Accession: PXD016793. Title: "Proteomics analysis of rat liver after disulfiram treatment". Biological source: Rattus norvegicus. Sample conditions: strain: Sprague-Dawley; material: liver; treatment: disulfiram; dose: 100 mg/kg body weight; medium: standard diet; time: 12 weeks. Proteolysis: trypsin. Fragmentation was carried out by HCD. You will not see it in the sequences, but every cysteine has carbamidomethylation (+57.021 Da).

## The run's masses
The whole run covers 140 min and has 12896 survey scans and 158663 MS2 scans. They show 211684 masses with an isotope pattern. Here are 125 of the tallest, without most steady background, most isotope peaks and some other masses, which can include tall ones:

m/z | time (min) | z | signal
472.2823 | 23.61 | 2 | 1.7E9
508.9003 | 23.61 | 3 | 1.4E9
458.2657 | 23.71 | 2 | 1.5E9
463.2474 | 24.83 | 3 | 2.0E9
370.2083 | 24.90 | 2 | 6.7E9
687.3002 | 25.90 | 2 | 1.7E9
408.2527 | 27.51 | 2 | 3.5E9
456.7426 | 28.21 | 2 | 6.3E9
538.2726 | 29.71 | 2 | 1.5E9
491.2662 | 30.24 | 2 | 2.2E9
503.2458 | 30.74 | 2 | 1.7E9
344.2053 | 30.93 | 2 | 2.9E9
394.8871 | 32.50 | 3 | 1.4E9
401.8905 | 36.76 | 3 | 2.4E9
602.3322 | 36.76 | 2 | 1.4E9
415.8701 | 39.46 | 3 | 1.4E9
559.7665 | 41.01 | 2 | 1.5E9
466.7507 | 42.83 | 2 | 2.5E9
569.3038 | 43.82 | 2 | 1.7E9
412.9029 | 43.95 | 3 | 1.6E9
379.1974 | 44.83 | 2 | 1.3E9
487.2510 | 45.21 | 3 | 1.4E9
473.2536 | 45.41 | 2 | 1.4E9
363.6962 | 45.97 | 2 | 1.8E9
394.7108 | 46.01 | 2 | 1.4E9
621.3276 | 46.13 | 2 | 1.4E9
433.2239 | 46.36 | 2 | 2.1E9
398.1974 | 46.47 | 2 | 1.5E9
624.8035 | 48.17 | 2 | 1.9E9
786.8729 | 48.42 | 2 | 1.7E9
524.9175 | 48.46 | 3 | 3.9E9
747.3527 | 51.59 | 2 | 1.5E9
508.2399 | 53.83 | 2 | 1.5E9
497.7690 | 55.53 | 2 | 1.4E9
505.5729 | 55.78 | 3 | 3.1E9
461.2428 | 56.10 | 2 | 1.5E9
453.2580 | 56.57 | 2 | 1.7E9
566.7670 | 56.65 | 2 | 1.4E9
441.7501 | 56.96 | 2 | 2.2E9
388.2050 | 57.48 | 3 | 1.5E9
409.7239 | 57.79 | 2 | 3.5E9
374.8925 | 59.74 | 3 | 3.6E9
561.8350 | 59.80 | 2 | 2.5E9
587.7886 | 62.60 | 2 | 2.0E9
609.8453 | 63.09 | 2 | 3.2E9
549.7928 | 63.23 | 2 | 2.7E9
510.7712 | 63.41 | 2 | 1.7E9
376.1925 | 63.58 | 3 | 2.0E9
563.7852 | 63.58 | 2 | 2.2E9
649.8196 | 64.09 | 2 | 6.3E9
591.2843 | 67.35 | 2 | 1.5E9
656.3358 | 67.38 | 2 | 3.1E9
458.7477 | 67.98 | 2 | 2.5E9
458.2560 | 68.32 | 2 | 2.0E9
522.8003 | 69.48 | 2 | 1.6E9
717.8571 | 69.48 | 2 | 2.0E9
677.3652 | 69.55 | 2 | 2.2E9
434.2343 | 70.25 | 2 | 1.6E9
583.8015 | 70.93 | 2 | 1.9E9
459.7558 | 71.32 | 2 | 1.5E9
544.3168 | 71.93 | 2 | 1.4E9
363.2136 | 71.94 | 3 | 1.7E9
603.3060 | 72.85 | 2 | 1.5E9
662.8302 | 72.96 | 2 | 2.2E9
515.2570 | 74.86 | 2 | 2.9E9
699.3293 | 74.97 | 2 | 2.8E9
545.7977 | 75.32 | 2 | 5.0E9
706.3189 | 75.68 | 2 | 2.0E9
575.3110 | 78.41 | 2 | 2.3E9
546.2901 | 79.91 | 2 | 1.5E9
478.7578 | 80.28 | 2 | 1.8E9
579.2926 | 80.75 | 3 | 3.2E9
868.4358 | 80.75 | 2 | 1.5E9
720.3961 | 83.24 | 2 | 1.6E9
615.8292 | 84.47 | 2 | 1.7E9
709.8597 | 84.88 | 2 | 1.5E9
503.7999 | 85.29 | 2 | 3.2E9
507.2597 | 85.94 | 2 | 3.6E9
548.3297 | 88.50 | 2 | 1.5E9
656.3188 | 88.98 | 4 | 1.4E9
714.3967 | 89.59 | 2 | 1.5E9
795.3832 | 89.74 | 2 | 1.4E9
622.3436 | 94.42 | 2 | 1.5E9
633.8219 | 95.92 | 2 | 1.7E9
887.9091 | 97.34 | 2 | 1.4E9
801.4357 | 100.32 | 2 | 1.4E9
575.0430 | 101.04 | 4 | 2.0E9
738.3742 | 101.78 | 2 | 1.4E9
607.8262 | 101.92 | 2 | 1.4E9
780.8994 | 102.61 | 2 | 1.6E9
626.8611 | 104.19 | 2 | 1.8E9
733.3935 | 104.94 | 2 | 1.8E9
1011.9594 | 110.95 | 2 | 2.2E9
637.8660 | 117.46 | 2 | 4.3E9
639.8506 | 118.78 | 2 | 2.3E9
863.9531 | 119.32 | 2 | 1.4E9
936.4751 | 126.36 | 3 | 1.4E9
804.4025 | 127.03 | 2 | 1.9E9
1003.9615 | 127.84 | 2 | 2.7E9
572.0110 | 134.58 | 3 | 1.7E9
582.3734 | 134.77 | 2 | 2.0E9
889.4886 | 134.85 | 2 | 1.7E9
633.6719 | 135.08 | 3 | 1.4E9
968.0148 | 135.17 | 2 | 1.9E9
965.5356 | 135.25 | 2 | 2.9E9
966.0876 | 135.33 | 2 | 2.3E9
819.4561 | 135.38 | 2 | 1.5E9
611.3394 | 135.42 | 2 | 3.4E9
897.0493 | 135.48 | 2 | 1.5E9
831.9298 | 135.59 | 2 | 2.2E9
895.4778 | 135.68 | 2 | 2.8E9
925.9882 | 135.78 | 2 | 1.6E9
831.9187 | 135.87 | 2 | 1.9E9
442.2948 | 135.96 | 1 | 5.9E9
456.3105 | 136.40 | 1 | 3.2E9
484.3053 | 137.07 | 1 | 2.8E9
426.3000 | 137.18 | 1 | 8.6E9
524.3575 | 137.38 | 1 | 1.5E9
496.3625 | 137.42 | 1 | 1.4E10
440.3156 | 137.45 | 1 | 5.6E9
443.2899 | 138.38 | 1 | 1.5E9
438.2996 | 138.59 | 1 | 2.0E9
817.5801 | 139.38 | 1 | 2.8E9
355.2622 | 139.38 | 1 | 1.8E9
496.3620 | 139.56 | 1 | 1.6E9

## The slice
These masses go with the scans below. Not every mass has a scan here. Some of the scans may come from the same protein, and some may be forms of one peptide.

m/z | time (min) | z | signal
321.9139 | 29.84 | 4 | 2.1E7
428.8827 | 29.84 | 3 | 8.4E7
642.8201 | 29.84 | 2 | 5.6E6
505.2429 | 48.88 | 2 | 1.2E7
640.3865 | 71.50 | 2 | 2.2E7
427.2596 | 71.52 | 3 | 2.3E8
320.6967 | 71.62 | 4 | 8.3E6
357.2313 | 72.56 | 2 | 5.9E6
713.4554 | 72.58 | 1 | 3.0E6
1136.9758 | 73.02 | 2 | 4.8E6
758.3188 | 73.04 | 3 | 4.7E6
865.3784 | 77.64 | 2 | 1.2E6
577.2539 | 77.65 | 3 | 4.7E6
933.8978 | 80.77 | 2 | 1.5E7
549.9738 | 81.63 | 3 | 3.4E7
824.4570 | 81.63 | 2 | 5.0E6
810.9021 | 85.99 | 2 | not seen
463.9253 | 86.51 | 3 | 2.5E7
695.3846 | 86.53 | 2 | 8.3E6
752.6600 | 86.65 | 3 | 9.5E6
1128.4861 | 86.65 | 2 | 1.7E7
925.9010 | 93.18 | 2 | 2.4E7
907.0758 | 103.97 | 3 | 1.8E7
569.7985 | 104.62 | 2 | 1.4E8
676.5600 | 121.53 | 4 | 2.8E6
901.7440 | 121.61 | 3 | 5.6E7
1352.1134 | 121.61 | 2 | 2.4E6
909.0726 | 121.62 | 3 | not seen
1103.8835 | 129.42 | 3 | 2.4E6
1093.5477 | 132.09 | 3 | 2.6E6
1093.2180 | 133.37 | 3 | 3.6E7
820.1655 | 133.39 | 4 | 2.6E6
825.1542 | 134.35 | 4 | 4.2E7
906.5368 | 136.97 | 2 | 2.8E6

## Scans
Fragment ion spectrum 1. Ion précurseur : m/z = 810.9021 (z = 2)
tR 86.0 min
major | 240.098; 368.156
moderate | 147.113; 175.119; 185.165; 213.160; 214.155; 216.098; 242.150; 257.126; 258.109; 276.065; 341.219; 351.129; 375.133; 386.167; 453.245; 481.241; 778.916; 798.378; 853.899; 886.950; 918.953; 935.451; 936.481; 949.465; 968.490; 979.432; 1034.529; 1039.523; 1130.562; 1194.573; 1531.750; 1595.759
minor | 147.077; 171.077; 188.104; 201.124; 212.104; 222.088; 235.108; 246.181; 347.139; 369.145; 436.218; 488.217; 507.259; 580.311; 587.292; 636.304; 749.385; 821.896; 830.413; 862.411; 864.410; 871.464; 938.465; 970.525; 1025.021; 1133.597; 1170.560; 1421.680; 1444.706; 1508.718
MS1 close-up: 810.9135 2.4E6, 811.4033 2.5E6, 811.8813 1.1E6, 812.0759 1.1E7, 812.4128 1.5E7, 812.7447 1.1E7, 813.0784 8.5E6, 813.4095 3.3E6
Fragment ions: 147.113 [y1] | 507.259 [y5] | 1034.529 [y12] | 1133.597 [y13] | 276.065 [b2] | 375.133 [b3] | 488.217 [b4] | 201.124 [y2-NH3] | 871.464 [y11-CH4SO] | 970.525 [y12-CH4SO] | 1039.523 [b11-H2O] | 347.139 [a3]
Potential peptides: {"CDVIVVGGGISGM(+15.99)AAAK": 0.90}
From: Amine oxidase [flavin-containing] B (Maob, P19643)

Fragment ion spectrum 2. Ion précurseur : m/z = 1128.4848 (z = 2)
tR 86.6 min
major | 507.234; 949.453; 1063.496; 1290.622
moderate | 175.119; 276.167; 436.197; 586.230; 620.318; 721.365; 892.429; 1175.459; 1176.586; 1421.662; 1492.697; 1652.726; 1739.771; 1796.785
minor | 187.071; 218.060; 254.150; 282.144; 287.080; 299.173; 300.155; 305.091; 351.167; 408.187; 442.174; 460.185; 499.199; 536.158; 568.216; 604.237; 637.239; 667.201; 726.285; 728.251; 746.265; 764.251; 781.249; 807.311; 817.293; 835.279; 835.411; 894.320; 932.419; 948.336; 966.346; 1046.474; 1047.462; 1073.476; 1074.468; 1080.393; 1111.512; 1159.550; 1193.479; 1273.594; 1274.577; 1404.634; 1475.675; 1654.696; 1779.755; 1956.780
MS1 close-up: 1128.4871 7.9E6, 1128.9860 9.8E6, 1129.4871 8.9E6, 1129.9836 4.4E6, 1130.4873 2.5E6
Fragment ions: 175.119 [y1] | 276.167 [y2] | 436.197 [y3] | 507.234 [y4] | 620.318 [y5] | 721.365 [y6] | 835.411 [y7] | 892.429 [y8] | 949.453 [y9] | 1063.496 [y10] | 1176.586 [y11] | 1290.622 [y12] | 1421.662 [y13] | 1492.697 [y14] | 1652.726 [y15] | 1739.771 [y16] | 1796.785 [y17] | 187.071 [b2] | 300.155 [b3] | 460.185 [b4] | 604.237 [b6] | 966.346 [b9] | 1080.393 [b10] | 1193.479 [b11] | 932.419 [y9-NH3] | 1046.474 [y10-NH3] | 1159.550 [y11-NH3] | 1273.594 [y12-NH3] | 1404.634 [y13-NH3] | 1475.675 [y14-NH3] | 1779.755 [y17-NH3] | 282.144 [b3-H2O] | 442.174 [b4-H2O] | 499.199 [b5-H2O] | 586.230 [b6-H2O] | 746.265 [b7-H2O] | 817.293 [b8-H2O] | 948.336 [b9-H2O] | 1175.459 [b11-H2O] | 218.060 [int. CG] | 287.080 [int. CGS-H2O] | 305.091 [int. CGS]
Potential peptides: {"EGICGSCAMNINGGNTLACTR": 0.99}
From: Succinate dehydrogenase [ubiquinone] iron-sulfur subunit, mitochondrial (Sdhb, P21913)

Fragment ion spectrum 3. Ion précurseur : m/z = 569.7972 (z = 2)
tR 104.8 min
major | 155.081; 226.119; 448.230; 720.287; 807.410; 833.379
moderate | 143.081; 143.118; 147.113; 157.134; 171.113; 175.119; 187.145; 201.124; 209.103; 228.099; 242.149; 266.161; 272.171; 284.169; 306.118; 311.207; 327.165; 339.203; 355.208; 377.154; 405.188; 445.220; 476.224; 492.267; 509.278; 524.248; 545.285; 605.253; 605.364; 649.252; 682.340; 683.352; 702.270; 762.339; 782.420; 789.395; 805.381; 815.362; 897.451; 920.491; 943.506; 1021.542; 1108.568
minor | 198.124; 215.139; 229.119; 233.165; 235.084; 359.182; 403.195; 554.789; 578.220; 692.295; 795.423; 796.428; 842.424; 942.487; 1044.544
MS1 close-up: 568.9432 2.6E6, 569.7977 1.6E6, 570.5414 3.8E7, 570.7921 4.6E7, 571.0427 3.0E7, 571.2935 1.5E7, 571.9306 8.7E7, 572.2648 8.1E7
Fragment ions: 175.119 [y1] | 782.420 [y6] | 897.451 [y7] | 242.149 [b2]
Potential peptides: {"LQDPFSLYR": 0.35}
From: Succinate dehydrogenase [ubiquinone] iron-sulfur subunit, mitochondrial (Sdhb, P21913), if the peptide is right

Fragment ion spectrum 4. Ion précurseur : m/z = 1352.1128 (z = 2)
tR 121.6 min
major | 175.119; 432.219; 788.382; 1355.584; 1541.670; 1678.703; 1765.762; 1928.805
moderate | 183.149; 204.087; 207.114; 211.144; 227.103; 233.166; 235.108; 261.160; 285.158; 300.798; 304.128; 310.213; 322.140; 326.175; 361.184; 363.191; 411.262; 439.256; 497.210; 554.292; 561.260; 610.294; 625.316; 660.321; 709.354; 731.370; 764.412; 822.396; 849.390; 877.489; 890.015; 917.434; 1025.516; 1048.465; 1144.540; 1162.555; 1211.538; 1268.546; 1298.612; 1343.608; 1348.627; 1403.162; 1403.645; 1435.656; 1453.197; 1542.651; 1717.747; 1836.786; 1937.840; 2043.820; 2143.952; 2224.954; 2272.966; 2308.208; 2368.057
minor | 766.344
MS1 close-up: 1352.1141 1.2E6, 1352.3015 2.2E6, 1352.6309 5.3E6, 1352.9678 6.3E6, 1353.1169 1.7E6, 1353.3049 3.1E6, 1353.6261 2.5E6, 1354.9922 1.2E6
Fragment ions: 175.119 [y1] | 361.184 [y3] | 432.219 [y4] | 561.260 [y5] | 660.321 [y6] | 731.370 [y7] | 788.382 [y8] | 917.434 [y9] | 1048.465 [y10] | 1211.538 [y11] | 1268.546 [y12] | 1355.584 [y13] | 1541.670 [y14] | 1678.703 [y15] | 1765.762 [y16] | 1836.786 [y17] | 1937.840 [y18] | 2224.954 [y21] | 261.160 [b2] | 1162.555 [b11] | 1348.627 [b12] | 1435.656 [b13] | 1144.540 [b11-H2O] | 233.166 [a2] | 1343.608 [precursor-NH3²⁺]
Potential peptides: {"IFFAGTETASHWSGYMEGAVEAGER": 0.99}
From: Amine oxidase [flavin-containing] B (Maob, P19643)

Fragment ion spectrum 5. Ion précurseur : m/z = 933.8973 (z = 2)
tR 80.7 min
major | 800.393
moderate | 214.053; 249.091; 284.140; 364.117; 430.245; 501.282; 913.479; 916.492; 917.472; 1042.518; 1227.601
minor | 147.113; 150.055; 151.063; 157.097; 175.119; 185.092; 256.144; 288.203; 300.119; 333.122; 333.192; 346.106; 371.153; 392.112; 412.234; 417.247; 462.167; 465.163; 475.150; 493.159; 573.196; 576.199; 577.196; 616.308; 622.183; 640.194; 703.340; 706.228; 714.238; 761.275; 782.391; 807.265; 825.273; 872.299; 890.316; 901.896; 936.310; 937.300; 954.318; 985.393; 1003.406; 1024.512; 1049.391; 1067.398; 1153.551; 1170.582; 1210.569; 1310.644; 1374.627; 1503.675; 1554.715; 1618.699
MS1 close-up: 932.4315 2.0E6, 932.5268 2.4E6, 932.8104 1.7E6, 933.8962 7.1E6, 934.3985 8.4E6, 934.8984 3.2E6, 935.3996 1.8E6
Fragment ions: 147.113 [y1] | 333.192 [y2] | 430.245 [y3] | 501.282 [y4] | 616.308 [y5] | 703.340 [y6] | 800.393 [y7] | 913.479 [y8] | 1042.518 [y9] | 1170.582 [y10] | 1227.601 [y11] | 1374.627 [y12] | 1503.675 [y13] | 1618.699 [y14] | 249.091 [b2] | 364.117 [b3] | 493.159 [b4] | 640.194 [b5] | 825.273 [b7] | 954.318 [b8] | 1067.398 [b9] | 412.234 [y3-H2O] | 1024.512 [y9-H2O] | 1153.551 [y10-NH3] | 1210.569 [y11-NH3] | 1310.644 [y12-CH4SO] | 1554.715 [y14-CH4SO] | 185.092 [b2-CH4SO] | 300.119 [b3-CH4SO] | 346.106 [b3-H2O] | 475.150 [b4-H2O] | 576.199 [b5-CH4SO] | 622.183 [b5-H2O] | 761.275 [b7-CH4SO] | 807.265 [b7-H2O] | 890.316 [b8-CH4SO] | 936.310 [b8-H2O] | 1003.406 [b9-CH4SO] | 1049.391 [b9-H2O] | 465.163 [a4] | 901.896 [precursor-CH4SO²⁺] | 256.144 [int. PW-CO] | 284.140 [int. PW] | 333.122 [int. M(+15.99)GQ] | 371.153 [int. PSDA] | 392.112 [int. M(+15.99)DE] | 462.167 [int. EM(+15.99)GQ]
Potential peptides: {"TM(+15.99)DEM(+15.99)GQEIPSDAPWK": 0.99}
From: Amine oxidase [flavin-containing] B (Maob, P19643)

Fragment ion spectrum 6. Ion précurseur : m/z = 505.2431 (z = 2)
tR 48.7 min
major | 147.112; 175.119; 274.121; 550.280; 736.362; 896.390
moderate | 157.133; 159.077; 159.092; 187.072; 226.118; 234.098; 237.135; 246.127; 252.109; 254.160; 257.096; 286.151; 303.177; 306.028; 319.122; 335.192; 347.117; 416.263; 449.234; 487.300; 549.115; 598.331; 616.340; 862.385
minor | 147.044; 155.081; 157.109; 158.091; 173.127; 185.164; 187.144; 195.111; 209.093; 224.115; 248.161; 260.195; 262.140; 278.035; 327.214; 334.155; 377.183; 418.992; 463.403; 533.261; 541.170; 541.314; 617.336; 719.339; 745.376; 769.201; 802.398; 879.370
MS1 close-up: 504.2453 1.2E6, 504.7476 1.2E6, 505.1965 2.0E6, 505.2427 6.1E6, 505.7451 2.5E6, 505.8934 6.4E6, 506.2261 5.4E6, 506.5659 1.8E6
Fragment ions: 147.112 [y1] | 248.161 [y2] | 335.192 [y3] | 449.234 [y4] | 550.280 [y5] | 736.362 [y6] | 896.390 [y7] | 274.121 [b2] | 719.339 [y6-NH3] | 879.370 [y7-NH3] | 246.127 [a2] | 319.122 [int. CW-CO] | 347.117 [int. CW] | 159.092 [imm W]
Potential peptides: {"ICWTNSTK": 0.99}
From: Amine oxidase [flavin-containing] B (Maob, P19643)

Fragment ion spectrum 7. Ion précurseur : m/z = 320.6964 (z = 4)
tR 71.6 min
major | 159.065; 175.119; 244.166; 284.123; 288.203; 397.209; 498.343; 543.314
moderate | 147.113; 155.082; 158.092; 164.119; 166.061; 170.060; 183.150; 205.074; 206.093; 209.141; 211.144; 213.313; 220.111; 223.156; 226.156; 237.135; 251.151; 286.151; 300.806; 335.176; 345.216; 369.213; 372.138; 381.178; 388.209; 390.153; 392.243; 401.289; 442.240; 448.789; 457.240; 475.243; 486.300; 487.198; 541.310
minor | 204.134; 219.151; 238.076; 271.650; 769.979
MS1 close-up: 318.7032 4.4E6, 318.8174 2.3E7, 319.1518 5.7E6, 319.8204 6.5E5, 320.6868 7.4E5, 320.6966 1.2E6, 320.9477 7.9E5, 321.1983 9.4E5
Fragment ions: 175.119 [y1] | 288.203 [y2] | 401.289 [y3] | 498.343 [y4] | 251.151 [b2] | 388.209 [b3] | 475.243 [b4] | 335.176 [b6²⁺] | 158.092 [y1-NH3] | 223.156 [a2]
Potential peptides: {"IHHSPPLPILR": 0.98}
From: Amine oxidase [flavin-containing] B (Maob, P19643)

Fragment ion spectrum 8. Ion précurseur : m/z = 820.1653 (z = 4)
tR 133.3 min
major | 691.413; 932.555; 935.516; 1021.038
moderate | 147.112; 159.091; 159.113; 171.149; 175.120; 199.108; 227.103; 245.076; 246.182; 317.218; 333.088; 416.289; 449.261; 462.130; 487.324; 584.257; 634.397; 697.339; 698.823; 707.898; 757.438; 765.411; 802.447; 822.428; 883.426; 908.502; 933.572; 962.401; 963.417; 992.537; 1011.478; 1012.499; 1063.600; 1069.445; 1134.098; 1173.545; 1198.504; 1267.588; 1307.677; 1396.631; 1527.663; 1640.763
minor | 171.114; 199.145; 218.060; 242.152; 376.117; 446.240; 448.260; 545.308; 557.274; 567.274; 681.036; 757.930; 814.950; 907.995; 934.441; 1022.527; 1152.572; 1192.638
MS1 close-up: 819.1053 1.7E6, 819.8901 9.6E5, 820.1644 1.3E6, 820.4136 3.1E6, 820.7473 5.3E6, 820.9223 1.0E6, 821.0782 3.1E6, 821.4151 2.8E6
Fragment ions: 175.120 [y1] | 707.898 [y12²⁺] | 757.438 [y13²⁺] | 814.950 [y14²⁺] | 907.995 [y16²⁺] | 1021.038 [y18²⁺] | 681.036 [y18³⁺] | 1134.098 [y20²⁺] | 584.257 [b5] | 697.339 [b6] | 883.426 [b7] | 1011.478 [b8] | 159.091 [imm W] | 908.502 [y16²⁺ iso1]
Potential peptides: {"IPEDEIWQPEPESVDVPARPITNTFLER": 0.90}
From: Amine oxidase [flavin-containing] B (Maob, P19643)
Another precursor seems to contribute: VVGIHMQGIGCDEMLQGFAVAVK (3+), giving 147.112 [y1] | 199.145 [b2] | 246.182 [y2] | 317.218 [y3] | 416.289 [y4] | 487.324 [y5] | 634.397 [y6] | 691.413 [y7] | 765.411 [b7] | 822.428 [b8] | 932.555 [y9] | 935.516 [b9] | 992.537 [b10] | 1063.600 [y10] | 1152.572 [b11] | 1192.638 [y11] | 1307.677 [y12] | 1640.763 [b15]

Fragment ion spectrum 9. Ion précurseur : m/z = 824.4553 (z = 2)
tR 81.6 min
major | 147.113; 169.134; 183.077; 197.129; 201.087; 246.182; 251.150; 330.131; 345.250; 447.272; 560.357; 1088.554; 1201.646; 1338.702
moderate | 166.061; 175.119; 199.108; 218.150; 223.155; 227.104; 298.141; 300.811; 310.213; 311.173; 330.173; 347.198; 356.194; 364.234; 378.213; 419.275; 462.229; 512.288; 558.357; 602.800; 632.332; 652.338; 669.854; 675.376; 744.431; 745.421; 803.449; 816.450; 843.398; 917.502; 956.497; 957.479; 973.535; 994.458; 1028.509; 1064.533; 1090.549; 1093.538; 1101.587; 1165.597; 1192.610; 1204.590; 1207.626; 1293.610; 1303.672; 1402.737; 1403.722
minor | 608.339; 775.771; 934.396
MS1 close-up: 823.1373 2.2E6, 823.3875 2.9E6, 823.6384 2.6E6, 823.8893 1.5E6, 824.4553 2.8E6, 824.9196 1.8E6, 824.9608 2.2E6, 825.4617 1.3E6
Fragment ions: 147.113 [y1] | 246.182 [y2] | 345.250 [y3] | 558.357 [y5] | 744.431 [y7] | 973.535 [y9] | 1088.554 [y10] | 1201.646 [y11] | 1338.702 [y12] | 669.854 [y12²⁺] | 197.129 [b2] | 310.213 [b3] | 447.272 [b4] | 560.357 [b5] | 675.376 [b6] | 803.449 [b7] | 1090.549 [b10] | 1204.590 [b11] | 602.800 [b11²⁺] | 1303.672 [b12] | 652.338 [b12²⁺] | 1402.737 [b13] | 956.497 [y9-NH3] | 169.134 [a2] | 419.275 [a4] | 223.155 [int. IH-CO] | 251.150 [int. IH] | 364.234 [int. IHI]
Potential peptides: {"PVIHIDQTGENVVVK": 0.99}
From: Amine oxidase [flavin-containing] B (Maob, P19643)

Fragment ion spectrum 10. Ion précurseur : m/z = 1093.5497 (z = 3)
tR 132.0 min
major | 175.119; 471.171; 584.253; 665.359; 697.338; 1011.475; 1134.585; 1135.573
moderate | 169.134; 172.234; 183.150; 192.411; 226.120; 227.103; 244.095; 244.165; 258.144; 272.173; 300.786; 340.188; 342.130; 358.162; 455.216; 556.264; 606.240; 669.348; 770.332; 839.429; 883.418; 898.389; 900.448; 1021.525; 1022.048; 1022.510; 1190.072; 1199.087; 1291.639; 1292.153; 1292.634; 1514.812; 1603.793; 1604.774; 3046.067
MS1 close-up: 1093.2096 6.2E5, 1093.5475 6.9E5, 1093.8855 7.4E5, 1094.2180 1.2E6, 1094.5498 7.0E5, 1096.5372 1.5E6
Against scan 8, the neutral mass is about 1.00 Da heavier. Recurring here: scan 8's b5, b6, b7, b8 and y1. Moved by the same mass, divided by the ion's charge: scan 8's y18²⁺ to 1021.525, y20²⁺ to 1134.585.
Fragment ions: 175.119 [y1] | 665.359 [y5] | 1514.812 [y13] | 1021.525 [y18²⁺] | 1134.585 [y20²⁺] | 1291.639 [y22²⁺] | 340.188 [b3] | 455.216 [b4] | 584.253 [b5] | 697.338 [b6] | 883.418 [b7] | 1011.475 [b8] | 1190.072 [y21-NH3²⁺] | 183.150 [a2] | 669.348 [a6] | 226.120 [int. QP] | 227.103 [int. PE] | 342.130 [int. PED] | 358.162 [int. DEI] | 471.171 [int. PEDE] | 770.332 [int. PEDEIW]
Potential peptides: {"IPEDEIWQPEPESVDVPARPITN(+0.98)TFLER": 0.85}
From: Amine oxidase [flavin-containing] B (Maob, P19643)

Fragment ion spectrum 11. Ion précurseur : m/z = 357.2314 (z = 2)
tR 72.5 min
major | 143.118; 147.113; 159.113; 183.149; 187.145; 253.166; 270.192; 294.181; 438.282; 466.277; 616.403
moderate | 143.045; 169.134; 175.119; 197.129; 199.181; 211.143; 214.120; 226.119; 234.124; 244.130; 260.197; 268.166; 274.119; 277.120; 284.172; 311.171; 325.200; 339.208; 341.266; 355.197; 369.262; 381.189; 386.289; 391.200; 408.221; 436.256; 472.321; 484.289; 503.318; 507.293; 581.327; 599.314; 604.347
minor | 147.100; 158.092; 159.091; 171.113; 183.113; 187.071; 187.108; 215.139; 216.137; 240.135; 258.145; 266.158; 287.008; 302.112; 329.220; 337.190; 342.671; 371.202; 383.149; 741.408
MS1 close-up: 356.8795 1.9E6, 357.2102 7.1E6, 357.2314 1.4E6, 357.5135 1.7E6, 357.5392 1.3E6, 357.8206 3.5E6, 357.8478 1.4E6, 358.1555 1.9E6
Fragment ions: 147.113 [y1] | 260.197 [y2] | 503.318 [y5] | 616.403 [y6] | 211.143 [b2] | 268.166 [b3] | 355.197 [b4] | 215.139 [y4-NH3²⁺] | 337.190 [b4-H2O] | 436.256 [b5-H2O] | 183.149 [a2] | 226.119 [int. GSV-H2O] | 240.135 [int. LGS-H2O] | 244.130 [int. GSV] | 258.145 [int. LGS]
Potential peptides: {"PLGSVIK": 0.98}
From: Amine oxidase [flavin-containing] B (Maob, P19643)

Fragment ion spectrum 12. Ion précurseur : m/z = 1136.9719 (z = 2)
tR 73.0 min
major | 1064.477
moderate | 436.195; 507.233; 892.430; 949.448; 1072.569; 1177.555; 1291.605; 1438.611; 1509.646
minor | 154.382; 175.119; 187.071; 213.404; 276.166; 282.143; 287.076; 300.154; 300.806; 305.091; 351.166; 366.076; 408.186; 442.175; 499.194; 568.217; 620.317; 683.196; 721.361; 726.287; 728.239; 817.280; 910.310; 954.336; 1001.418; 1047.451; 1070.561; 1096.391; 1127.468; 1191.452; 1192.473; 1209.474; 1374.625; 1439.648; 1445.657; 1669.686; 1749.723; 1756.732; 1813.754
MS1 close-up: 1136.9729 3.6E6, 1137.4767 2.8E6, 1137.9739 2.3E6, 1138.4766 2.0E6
Compared with scan 2, the neutral mass is about 16.97 Da heavier. Recurring here: scan 2's y1, y2, y3, y4, y5, y6, y8 and y9. Moved by the same mass: scan 2's y15 to 1669.686, y16 to 1756.732, y17 to 1813.754.
Fragment ions: 175.119 [y1] | 276.166 [y2] | 436.195 [y3] | 507.233 [y4] | 620.317 [y5] | 721.361 [y6] | 892.430 [y8] | 949.448 [y9] | 1064.477 [y10] | 1177.555 [y11] | 1291.605 [y12] | 1669.686 [y15] | 1756.732 [y16] | 1813.754 [y17] | 187.071 [b2] | 300.154 [b3] | 1096.391 [b10] | 1209.474 [b11] | 1047.451 [y10-NH3] | 282.143 [b3-H2O] | 442.175 [b4-H2O] | 499.194 [b5-H2O] | 1191.452 [b11-H2O] | 305.091 [int. CGS]
Potential peptides: {"EGICGSCAM(+15.99)NIN(+0.98)GGNTLACTR": 0.99}
From: Succinate dehydrogenase [ubiquinone] iron-sulfur subunit, mitochondrial (Sdhb, P21913)

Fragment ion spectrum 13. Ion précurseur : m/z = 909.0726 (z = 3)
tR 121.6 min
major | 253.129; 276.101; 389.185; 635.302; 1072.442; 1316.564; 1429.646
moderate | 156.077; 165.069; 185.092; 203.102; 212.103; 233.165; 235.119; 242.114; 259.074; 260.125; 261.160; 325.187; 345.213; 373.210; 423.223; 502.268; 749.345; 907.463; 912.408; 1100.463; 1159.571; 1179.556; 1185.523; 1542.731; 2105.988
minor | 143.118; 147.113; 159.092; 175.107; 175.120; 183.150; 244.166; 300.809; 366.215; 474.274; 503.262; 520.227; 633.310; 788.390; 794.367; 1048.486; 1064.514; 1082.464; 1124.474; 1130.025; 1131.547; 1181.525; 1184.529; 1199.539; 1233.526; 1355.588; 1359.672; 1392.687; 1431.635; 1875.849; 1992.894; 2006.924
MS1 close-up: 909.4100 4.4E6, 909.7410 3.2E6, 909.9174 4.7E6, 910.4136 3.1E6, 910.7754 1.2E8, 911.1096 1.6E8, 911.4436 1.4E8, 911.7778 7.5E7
Fragment ions: 175.120 [y1] | 788.390 [y8] | 1048.486 [y10] | 1355.588 [y13] | 261.160 [b2] | 1184.529 [b11] | 233.165 [a2] | 159.092 [imm W]
Potential peptides: {"IFFAGTETASHWSGYMEGAVEAGER, carrying a sodium ion in place of a proton (+21.982 Da) at an undetermined site": 0.40}
From: Amine oxidase [flavin-containing] B (Maob, P19643), if the peptide is right

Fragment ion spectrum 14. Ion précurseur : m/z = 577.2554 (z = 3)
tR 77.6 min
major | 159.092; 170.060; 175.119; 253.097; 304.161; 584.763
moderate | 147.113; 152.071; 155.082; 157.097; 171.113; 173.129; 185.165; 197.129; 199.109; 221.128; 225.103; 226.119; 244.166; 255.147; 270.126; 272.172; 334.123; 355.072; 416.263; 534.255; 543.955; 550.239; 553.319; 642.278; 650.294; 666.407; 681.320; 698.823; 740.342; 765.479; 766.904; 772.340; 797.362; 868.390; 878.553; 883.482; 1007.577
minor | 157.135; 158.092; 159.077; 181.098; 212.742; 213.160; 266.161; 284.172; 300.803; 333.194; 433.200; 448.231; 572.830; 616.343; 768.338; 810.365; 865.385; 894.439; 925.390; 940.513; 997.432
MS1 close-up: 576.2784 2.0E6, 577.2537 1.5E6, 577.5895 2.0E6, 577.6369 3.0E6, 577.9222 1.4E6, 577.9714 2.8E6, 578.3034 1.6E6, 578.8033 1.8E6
Fragment ions: 175.119 [y1] | 304.161 [y2] | 433.200 [y3] | 534.255 [y4] | 681.320 [y5] | 810.365 [y6] | 925.390 [y7] | 584.763 [y9²⁺] | 642.278 [y10²⁺] | 698.823 [y11²⁺] | 772.340 [y12²⁺] | 334.123 [b2] | 158.092 [y1-NH3] | 740.342 [y12-CH4SO²⁺] | 270.126 [b2-CH4SO] | 159.092 [imm W]
Potential peptides: {"WM(+15.99)IDSRDEFTEER": 0.99}
From: Succinate dehydrogenase [ubiquinone] iron-sulfur subunit, mitochondrial (Sdhb, P21913)

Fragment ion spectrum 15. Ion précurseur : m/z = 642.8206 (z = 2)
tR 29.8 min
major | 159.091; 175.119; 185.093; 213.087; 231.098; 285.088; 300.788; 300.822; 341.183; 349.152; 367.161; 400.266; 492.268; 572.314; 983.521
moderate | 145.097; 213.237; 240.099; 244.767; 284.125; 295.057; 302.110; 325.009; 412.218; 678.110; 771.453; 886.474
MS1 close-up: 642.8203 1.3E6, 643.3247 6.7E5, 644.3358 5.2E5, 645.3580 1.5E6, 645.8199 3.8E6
Fragment ions: 175.119 [y1] | 400.266 [y3] | 572.314 [y5] | 771.453 [y7] | 886.474 [y8] | 983.521 [y9] | 492.268 [y9²⁺] | 302.110 [b2] | 185.093 [int. DP-CO] | 213.087 [int. DP] | 341.183 [int. PDK] | 412.218 [int. PDKA] | 159.091 [imm W]
Potential peptides: {"WDPDKAGDKPR": 0.99}
From: Succinate dehydrogenase [ubiquinone] iron-sulfur subunit, mitochondrial (Sdhb, P21913)

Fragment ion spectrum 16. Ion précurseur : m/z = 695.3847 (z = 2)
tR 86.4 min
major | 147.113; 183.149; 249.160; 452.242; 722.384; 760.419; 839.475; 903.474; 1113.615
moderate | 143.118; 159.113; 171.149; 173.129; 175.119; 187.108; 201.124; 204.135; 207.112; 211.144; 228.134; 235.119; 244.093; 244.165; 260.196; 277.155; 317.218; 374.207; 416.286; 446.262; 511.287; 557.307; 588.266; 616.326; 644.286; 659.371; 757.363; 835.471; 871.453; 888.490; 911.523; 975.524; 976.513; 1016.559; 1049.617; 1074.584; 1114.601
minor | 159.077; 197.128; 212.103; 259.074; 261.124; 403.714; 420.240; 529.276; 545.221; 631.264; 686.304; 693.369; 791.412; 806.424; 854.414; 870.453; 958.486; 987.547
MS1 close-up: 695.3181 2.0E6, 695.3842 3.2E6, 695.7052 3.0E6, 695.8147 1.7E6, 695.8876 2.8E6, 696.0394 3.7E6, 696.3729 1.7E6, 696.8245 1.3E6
Fragment ions: 147.113 [y1] | 260.196 [y2] | 806.424 [y6] | 403.714 [y6²⁺] | 903.474 [y7] | 452.242 [y7²⁺] | 1016.559 [y8] | 1113.615 [y9] | 557.307 [y9²⁺] | 277.155 [b2] | 374.207 [b3] | 839.475 [y7-CH4SO] | 420.240 [y7-CH4SO²⁺] | 1049.617 [y9-CH4SO] | 249.160 [a2] | 545.221 [int. PHM(+15.99)Y] | 644.286 [int. PHM(+15.99)YV]
Potential peptides: {"IYPLPHM(+15.99)YVIK": 0.99}
From: Succinate dehydrogenase [ubiquinone] iron-sulfur subunit, mitochondrial (Sdhb, P21913)

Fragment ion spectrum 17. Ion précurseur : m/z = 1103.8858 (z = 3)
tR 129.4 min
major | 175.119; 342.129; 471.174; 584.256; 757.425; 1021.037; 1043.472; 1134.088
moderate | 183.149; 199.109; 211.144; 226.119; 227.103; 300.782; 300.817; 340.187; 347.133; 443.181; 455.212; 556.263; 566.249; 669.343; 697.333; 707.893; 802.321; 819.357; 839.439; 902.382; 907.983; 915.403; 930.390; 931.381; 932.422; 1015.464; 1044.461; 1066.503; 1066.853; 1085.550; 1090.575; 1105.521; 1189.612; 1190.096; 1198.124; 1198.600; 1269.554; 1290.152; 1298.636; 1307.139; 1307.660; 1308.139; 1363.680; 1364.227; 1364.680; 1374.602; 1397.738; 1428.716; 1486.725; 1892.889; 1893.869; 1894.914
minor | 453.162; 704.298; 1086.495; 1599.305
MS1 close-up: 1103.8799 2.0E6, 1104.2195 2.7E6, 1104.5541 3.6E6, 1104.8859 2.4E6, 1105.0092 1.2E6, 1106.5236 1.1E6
Compared with scan 8, the neutral mass is about 32.00 Da heavier. Recurring here: scan 8's b5, b6, y1, y12²⁺, y13²⁺, y16²⁺, y18²⁺ and y20²⁺. Moved by the same mass: scan 8's b8 to 1043.472.
Fragment ions: 175.119 [y1] | 1090.575 [y9] | 707.893 [y12²⁺] | 757.425 [y13²⁺] | 907.983 [y16²⁺] | 1021.037 [y18²⁺] | 1085.550 [y19²⁺] | 1134.088 [y20²⁺] | 1198.124 [y21²⁺] | 1307.139 [y22²⁺] | 1363.680 [y23²⁺] | 211.144 [b2] | 340.187 [b3] | 455.212 [b4] | 584.256 [b5] | 697.333 [b6] | 915.403 [b7] | 1043.472 [b8] | 1269.554 [b10] | 1397.738 [y12-NH3] | 1189.612 [y21-NH3²⁺] | 1298.636 [y22-NH3²⁺] | 566.249 [b5-H2O] | 1364.680 [b24-H2O²⁺] | 183.149 [a2] | 556.263 [a5] | 669.343 [a6] | 1015.464 [a8] | 199.109 [int. PE-CO] | 226.119 [int. QP] | 227.103 [int. PE] | 342.129 [int. PED] | 347.133 [int. W(+31.99)Q] | 471.174 [int. PEDE] | 802.321 [int. PEDEIW(+31.99)]
Potential peptides: {"IPEDEIW(+31.99)QPEPESVDVPARPITNTFLER": 0.85}
From: Amine oxidase [flavin-containing] B (Maob, P19643)

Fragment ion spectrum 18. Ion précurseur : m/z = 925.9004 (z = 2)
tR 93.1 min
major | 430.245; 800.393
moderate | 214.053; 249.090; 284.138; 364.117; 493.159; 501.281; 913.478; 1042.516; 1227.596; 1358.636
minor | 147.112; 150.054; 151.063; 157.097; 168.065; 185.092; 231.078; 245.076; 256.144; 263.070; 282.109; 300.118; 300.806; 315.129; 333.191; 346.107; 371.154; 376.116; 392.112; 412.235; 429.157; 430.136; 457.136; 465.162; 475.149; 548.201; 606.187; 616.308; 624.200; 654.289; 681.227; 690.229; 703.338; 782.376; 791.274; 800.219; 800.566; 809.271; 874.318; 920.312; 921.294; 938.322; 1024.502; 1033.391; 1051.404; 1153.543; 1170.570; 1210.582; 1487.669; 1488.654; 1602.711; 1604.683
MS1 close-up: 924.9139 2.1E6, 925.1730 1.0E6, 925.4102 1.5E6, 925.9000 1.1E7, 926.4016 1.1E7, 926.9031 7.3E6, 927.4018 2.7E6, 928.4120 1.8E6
Relative to scan 5, the neutral mass is about 15.99 Da lighter. Shared peaks include scan 5's y4, y5, y6, y7, y8, y9, y10 and y11. Shifted by that mass: that scan's b5 to 624.200, b7 to 809.271, b8 to 938.322, b9 to 1051.404, y12 to 1358.636.
Fragment ions: 147.112 [y1] | 333.191 [y2] | 430.245 [y3] | 501.281 [y4] | 616.308 [y5] | 703.338 [y6] | 800.393 [y7] | 913.478 [y8] | 1042.516 [y9] | 1170.570 [y10] | 1227.596 [y11] | 1358.636 [y12] | 1487.669 [y13] | 1602.711 [y14] | 249.090 [b2] | 364.117 [b3] | 493.159 [b4] | 624.200 [b5] | 681.227 [b6] | 809.271 [b7] | 938.322 [b8] | 1051.404 [b9] | 412.235 [y3-H2O] | 782.376 [y7-H2O] | 1024.502 [y9-H2O] | 1153.543 [y10-NH3] | 1210.582 [y11-NH3] | 185.092 [b2-CH4SO] | 231.078 [b2-H2O] | 300.118 [b3-CH4SO] | 346.107 [b3-H2O] | 475.149 [b4-H2O] | 606.187 [b5-H2O] | 791.274 [b7-H2O] | 874.318 [b8-CH4SO] | 920.312 [b8-H2O] | 921.294 [b8-NH3] | 1033.391 [b9-H2O] | 465.162 [a4] | 245.076 [int. DE] | 256.144 [int. PW-CO] | 263.070 [int. M(+15.99)D] | 284.138 [int. PW] | 315.129 [int. GQE] | 371.154 [int. PSDA] | 376.116 [int. DEM] | 392.112 [int. M(+15.99)DE] | 654.289 [int. PSDAPW]
Potential peptides: {"TM(+15.99)DEMGQEIPSDAPWK": 0.99}
From: Amine oxidase [flavin-containing] B (Maob, P19643)

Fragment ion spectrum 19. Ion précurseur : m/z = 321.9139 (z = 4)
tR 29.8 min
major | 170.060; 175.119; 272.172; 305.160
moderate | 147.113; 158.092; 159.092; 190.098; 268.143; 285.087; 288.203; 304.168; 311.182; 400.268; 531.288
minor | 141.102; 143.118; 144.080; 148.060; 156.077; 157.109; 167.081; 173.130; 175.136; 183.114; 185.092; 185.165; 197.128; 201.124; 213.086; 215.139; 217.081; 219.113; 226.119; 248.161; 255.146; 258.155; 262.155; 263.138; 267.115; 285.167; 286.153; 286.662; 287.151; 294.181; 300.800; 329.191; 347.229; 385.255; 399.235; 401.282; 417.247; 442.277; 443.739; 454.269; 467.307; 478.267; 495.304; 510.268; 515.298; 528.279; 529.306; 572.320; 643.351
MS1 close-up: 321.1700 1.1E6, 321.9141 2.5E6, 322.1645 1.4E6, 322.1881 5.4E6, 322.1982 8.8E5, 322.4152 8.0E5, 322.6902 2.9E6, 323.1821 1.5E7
Same neutral mass as scan 15, at another charge and at about the same time. Recurring here: that scan's y1, y3 and y5.
Fragment ions: 175.119 [y1] | 272.172 [y2] | 400.268 [y3] | 515.298 [y4] | 258.155 [y4²⁺] | 572.320 [y5] | 286.662 [y5²⁺] | 643.351 [y6] | 443.739 [y8²⁺] | 157.109 [y1-H2O] | 158.092 [y1-NH3] | 255.146 [y2-NH3] | 159.092 [imm W]
Potential peptides: {"WDPDKAGDKPR": 0.99}
From: Succinate dehydrogenase [ubiquinone] iron-sulfur subunit, mitochondrial (Sdhb, P21913)

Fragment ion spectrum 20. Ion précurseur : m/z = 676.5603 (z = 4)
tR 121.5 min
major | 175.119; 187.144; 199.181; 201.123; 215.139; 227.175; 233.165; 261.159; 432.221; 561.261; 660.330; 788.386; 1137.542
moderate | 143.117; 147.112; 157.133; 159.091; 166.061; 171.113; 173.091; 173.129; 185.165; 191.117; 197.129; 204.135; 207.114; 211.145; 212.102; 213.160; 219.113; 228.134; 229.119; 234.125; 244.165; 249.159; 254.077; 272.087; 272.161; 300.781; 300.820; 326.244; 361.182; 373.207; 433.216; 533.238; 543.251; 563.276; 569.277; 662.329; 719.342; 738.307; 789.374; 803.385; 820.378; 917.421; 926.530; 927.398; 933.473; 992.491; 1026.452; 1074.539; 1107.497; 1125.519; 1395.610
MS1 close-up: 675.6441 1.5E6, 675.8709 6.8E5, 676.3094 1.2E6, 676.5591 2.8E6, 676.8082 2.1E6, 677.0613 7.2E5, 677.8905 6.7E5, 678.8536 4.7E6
The same neutral mass as scan 4, at another charge and at about the same time. The peaks in common include that scan's b2, y1, y3, y4, y5, y6, y8 and y9.
Fragment ions: 175.119 [y1] | 361.182 [y3] | 432.221 [y4] | 561.261 [y5] | 660.330 [y6] | 788.386 [y8] | 917.421 [y9] | 261.159 [b2] | 543.251 [y5-H2O] | 233.165 [a2] | 228.134 [int. GAV] | 159.091 [imm W]
Potential peptides: {"IFFAGTETASHWSGYMEGAVEAGER": 0.90}
From: Amine oxidase [flavin-containing] B (Maob, P19643)

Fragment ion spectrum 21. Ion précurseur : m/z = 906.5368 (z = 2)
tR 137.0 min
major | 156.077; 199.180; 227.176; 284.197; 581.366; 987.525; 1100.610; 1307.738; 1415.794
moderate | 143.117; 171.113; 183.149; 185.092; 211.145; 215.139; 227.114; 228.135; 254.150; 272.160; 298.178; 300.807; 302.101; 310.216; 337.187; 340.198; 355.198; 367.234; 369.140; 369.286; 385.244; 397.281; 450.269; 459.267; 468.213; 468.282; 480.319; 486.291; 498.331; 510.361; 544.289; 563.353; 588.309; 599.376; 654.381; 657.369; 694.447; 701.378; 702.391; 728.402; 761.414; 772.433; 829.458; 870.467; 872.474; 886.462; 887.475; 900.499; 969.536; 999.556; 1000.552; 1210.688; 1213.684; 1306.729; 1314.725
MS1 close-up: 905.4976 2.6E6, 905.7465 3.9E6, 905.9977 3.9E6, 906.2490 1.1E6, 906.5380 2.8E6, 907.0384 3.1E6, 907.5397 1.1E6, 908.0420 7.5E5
Fragment ions: 156.077 [y1] | 227.114 [y2] | 340.198 [y3] | 544.289 [y5] | 657.369 [y6] | 728.402 [y7] | 829.458 [y8] | 900.499 [y9] | 987.525 [y10] | 1100.610 [y11] | 1213.684 [y12] | 1415.794 [y14] | 227.176 [b2] | 284.197 [b3] | 397.281 [b4] | 498.331 [b5] | 599.376 [b6] | 480.319 [b5-H2O] | 581.366 [b6-H2O] | 694.447 [b7-H2O] | 199.180 [a2] | 369.286 [a4] | 143.117 [int. LG-CO] | 171.113 [int. LG] | 215.139 [int. LT] | 254.150 [int. GLT-H2O] | 272.160 [int. GLT] | 385.244 [int. LGLT]
Potential peptides: {"LLGLTTILSATALGFLAH": 0.99}
From: Amine oxidase [flavin-containing] B (Maob, P19643)

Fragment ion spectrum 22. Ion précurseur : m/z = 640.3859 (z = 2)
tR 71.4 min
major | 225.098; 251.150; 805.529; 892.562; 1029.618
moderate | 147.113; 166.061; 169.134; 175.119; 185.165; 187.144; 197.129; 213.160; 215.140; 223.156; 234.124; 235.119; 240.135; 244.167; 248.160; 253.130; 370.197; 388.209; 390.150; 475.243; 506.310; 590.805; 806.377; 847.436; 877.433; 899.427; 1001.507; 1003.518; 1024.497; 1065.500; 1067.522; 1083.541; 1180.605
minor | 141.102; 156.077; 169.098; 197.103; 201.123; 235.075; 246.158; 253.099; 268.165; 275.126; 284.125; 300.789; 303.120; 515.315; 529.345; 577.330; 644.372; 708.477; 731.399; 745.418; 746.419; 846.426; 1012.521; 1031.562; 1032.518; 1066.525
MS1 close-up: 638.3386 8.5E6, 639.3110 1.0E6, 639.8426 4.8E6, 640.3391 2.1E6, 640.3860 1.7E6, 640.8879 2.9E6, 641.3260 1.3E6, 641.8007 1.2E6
The same neutral mass as scan 7, in a different charge state and at about the same time. Shared peaks include that scan's b2, b3, b4 and y1.
Fragment ions: 175.119 [y1] | 708.477 [y6] | 805.529 [y7] | 892.562 [y8] | 1029.618 [y9] | 515.315 [y9²⁺] | 251.150 [b2] | 388.209 [b3] | 475.243 [b4] | 506.310 [y9-H2O²⁺] | 370.197 [b3-H2O] | 223.156 [a2]
Potential peptides: {"IHHSPPLPILR": 0.99}
From: Amine oxidase [flavin-containing] B (Maob, P19643)
Another precursor seems to contribute: VLSSM(+15.99)TDAVLAR (2+), giving 213.160 [b2] | 246.158 [y2] | 529.345 [y5] | 644.372 [y6] | 745.418 [y7] | 1066.525 [y10]

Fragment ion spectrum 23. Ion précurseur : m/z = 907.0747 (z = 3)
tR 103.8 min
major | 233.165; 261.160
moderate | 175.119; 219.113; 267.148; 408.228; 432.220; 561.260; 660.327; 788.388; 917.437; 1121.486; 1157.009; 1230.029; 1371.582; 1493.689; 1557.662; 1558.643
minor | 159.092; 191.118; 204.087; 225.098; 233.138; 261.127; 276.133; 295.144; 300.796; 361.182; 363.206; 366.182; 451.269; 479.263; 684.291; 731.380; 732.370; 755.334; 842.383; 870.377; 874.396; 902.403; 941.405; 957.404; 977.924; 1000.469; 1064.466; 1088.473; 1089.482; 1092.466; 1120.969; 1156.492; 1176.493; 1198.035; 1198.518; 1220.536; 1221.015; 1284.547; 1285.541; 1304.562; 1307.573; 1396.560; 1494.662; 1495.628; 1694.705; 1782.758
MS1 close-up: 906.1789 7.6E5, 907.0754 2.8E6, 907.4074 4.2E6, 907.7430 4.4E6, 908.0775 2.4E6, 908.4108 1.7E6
Against scan 20, this peptide measures about 15.99 Da heavier. The peaks in common include scan 20's b2, y1, y3, y4, y5, y6, y8 and y9.
Fragment ions: 175.119 [y1] | 361.182 [y3] | 432.220 [y4] | 561.260 [y5] | 660.327 [y6] | 366.182 [y7²⁺] | 788.388 [y8] | 917.437 [y9] | 1064.466 [y10] | 1284.547 [y12] | 1371.582 [y13] | 1557.662 [y14] | 1694.705 [y15] | 1092.466 [y20²⁺] | 1120.969 [y21²⁺] | 1156.492 [y22²⁺] | 1230.029 [y23²⁺] | 261.160 [b2] | 408.228 [b3] | 479.263 [b4] | 1000.469 [y10-CH4SO] | 1198.035 [y23-CH4SO²⁺] | 1221.015 [y23-H2O²⁺] | 957.404 [b17-H2O²⁺] | 233.165 [a2] | 451.269 [a4] | 191.118 [int. FA-CO] | 219.113 [int. FA] | 225.098 [int. SH] | 267.148 [int. FF-CO] | 276.133 [int. FAG] | 295.144 [int. FF] | 159.092 [imm W] | 1285.541 [y12 iso1]
Potential peptides: {"IFFAGTETASHWSGYM(+15.99)EGAVEAGER": 0.98}
From: Amine oxidase [flavin-containing] B (Maob, P19643)

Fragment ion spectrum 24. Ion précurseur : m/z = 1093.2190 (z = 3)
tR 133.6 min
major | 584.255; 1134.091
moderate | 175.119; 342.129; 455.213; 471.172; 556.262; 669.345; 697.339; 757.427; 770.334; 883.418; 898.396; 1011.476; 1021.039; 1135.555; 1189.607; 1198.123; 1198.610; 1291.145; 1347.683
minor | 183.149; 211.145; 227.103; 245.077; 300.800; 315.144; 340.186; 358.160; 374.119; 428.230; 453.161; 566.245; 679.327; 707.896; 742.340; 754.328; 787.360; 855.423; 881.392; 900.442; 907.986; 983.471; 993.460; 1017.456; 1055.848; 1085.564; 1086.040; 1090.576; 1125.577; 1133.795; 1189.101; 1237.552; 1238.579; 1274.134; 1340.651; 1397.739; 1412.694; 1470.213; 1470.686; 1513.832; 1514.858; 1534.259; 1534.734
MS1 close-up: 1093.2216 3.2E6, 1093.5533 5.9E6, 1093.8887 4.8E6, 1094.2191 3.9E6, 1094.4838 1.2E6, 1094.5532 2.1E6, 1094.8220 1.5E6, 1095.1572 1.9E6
Same neutral mass as scan 8, in a different charge state and at about the same time. The peaks in common include that scan's b7, b8, y1, y12²⁺, y13²⁺, y16²⁺, y18²⁺ and y20²⁺.
Fragment ions: 175.119 [y1] | 1090.576 [y9] | 707.896 [y12²⁺] | 1513.832 [y13] | 757.427 [y13²⁺] | 907.986 [y16²⁺] | 1021.039 [y18²⁺] | 1085.564 [y19²⁺] | 1134.091 [y20²⁺] | 1198.123 [y21²⁺] | 1291.145 [y22²⁺] | 1347.683 [y23²⁺] | 1534.259 [y26²⁺] | 211.145 [b2] | 340.186 [b3] | 455.213 [b4] | 584.255 [b5] | 697.339 [b6] | 883.418 [b7] | 1011.476 [b8] | 1237.552 [b10] | 1397.739 [y12-NH3] | 1125.577 [y20-NH3²⁺] | 1189.101 [y21-H2O²⁺] | 1189.607 [y21-NH3²⁺] | 566.245 [b5-H2O] | 679.327 [b6-H2O] | 993.460 [b8-H2O] | 1086.040 [b19-NH3²⁺] | 183.149 [a2] | 556.262 [a5] | 669.345 [a6] | 855.423 [a7] | 227.103 [int. PE] | 245.077 [int. ED] | 315.144 [int. WQ] | 342.129 [int. PED] | 358.160 [int. DEI] | 374.119 [int. EDE] | 428.230 [int. IWQ] | 471.172 [int. PEDE] | 770.334 [int. PEDEIW]
Potential peptides: {"IPEDEIWQPEPESVDVPARPITNTFLER": 0.95}
From: Amine oxidase [flavin-containing] B (Maob, P19643)

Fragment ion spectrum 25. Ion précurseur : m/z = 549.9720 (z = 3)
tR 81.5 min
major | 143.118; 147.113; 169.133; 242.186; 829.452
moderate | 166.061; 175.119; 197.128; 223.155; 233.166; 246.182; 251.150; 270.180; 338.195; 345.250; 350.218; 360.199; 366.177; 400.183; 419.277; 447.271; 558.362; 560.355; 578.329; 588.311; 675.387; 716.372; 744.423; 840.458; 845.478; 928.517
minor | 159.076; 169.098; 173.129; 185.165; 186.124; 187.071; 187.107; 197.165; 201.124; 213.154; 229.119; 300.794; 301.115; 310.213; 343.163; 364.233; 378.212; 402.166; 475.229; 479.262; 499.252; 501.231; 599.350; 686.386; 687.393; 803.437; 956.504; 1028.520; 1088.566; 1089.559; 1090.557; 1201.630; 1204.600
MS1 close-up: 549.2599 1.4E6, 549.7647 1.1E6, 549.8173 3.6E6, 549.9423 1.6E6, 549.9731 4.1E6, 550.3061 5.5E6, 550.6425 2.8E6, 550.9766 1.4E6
Same neutral mass as scan 9, at another charge and at about the same time. Shared peaks include scan 9's b11, y1, y2, y3, y5, y7, y10 and y11.
Fragment ions: 147.113 [y1] | 246.182 [y2] | 345.250 [y3] | 173.129 [y3²⁺] | 558.362 [y5] | 687.393 [y6] | 744.423 [y7] | 845.478 [y8] | 1088.566 [y10] | 1201.630 [y11] | 197.128 [b2] | 310.213 [b3] | 447.271 [b4] | 560.355 [b5] | 675.387 [b6] | 338.195 [b6²⁺] | 803.437 [b7] | 1090.557 [b10] | 1204.600 [b11] | 956.504 [y9-NH3] | 169.133 [a2] | 419.277 [a4] | 301.115 [int. GEN] | 343.163 [int. ENV] | 350.218 [int. VIH] | 364.233 [int. IHI] | 366.177 [int. HID] | 400.183 [int. GENV] | 402.166 [int. DQTG] | 479.262 [int. IHID]
Potential peptides: {"PVIHIDQTGENVVVK": 0.99}
From: Amine oxidase [flavin-containing] B (Maob, P19643)

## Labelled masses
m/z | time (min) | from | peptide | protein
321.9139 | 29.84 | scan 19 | WDPDKAGDKPR | Sdhb
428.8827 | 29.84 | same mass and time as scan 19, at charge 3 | WDPDKAGDKPR | Sdhb
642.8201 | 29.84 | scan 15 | WDPDKAGDKPR | Sdhb
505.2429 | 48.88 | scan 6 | ICWTNSTK | Maob
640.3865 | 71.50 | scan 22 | IHHSPPLPILR | Maob
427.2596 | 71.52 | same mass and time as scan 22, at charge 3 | IHHSPPLPILR | Maob
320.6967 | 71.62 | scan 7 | IHHSPPLPILR | Maob
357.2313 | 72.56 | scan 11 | PLGSVIK | Maob
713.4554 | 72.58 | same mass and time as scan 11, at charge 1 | PLGSVIK | Maob
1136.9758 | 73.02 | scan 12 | EGICGSCAM(+15.99)NIN(+0.98)GGNTLACTR | Sdhb
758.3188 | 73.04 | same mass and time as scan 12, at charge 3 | EGICGSCAM(+15.99)NIN(+0.98)GGNTLACTR | Sdhb
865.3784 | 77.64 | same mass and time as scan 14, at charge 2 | WM(+15.99)IDSRDEFTEER | Sdhb
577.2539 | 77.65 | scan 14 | WM(+15.99)IDSRDEFTEER | Sdhb
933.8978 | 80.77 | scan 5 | TM(+15.99)DEM(+15.99)GQEIPSDAPWK | Maob
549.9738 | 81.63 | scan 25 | PVIHIDQTGENVVVK | Maob
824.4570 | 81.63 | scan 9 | PVIHIDQTGENVVVK | Maob
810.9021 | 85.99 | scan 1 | CDVIVVGGGISGM(+15.99)AAAK | Maob
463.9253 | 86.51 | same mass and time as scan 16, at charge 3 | IYPLPHM(+15.99)YVIK | Sdhb
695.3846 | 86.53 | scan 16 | IYPLPHM(+15.99)YVIK | Sdhb
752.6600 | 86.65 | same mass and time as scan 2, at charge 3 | EGICGSCAMNINGGNTLACTR | Sdhb
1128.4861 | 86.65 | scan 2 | EGICGSCAMNINGGNTLACTR | Sdhb
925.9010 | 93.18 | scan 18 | TM(+15.99)DEMGQEIPSDAPWK | Maob
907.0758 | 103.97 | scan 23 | IFFAGTETASHWSGYM(+15.99)EGAVEAGER | Maob
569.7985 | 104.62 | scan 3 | LQDPFSLYR (only a guess) | Sdhb, if the peptide is right
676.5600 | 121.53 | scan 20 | IFFAGTETASHWSGYMEGAVEAGER | Maob
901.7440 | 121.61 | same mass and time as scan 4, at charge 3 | IFFAGTETASHWSGYMEGAVEAGER | Maob
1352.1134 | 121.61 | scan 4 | IFFAGTETASHWSGYMEGAVEAGER | Maob
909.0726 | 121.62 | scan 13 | IFFAGTETASHWSGYMEGAVEAGER with a sodium ion in place of a proton (+21.982 Da); the site is not settled (only a guess) | Maob, if the peptide is right
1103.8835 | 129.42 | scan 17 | IPEDEIW(+31.99)QPEPESVDVPARPITNTFLER | Maob
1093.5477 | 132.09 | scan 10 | IPEDEIWQPEPESVDVPARPITN(+0.98)TFLER | Maob
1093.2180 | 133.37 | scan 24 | IPEDEIWQPEPESVDVPARPITNTFLER | Maob
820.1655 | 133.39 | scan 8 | IPEDEIWQPEPESVDVPARPITNTFLER | Maob
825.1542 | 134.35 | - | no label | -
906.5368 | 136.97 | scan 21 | LLGLTTILSATALGFLAH | Maob

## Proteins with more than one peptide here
- Scans 1, 4, 5, 6, 7, 8, 9, 10, 11, 17, 18, 20, 21, 22, 23, 24 and 25: 9 peptides of Amine oxidase [flavin-containing] B (Maob, P19643). These scans cover residues 5-21, 121-136, 155-162, 234-248, 272-282, 290-296, 421-445, 457-484 and 495-512 of its 520 residues. Scan 13 may belong here too.
- Scans 2, 12, 14, 15, 16 and 19: 4 peptides of Succinate dehydrogenase [ubiquinone] iron-sulfur subunit, mitochondrial (Sdhb, P21913). These scans cover residues 49-59, 97-117, 129-139 and 220-232 of its 282 residues. Scan 3 may belong here too.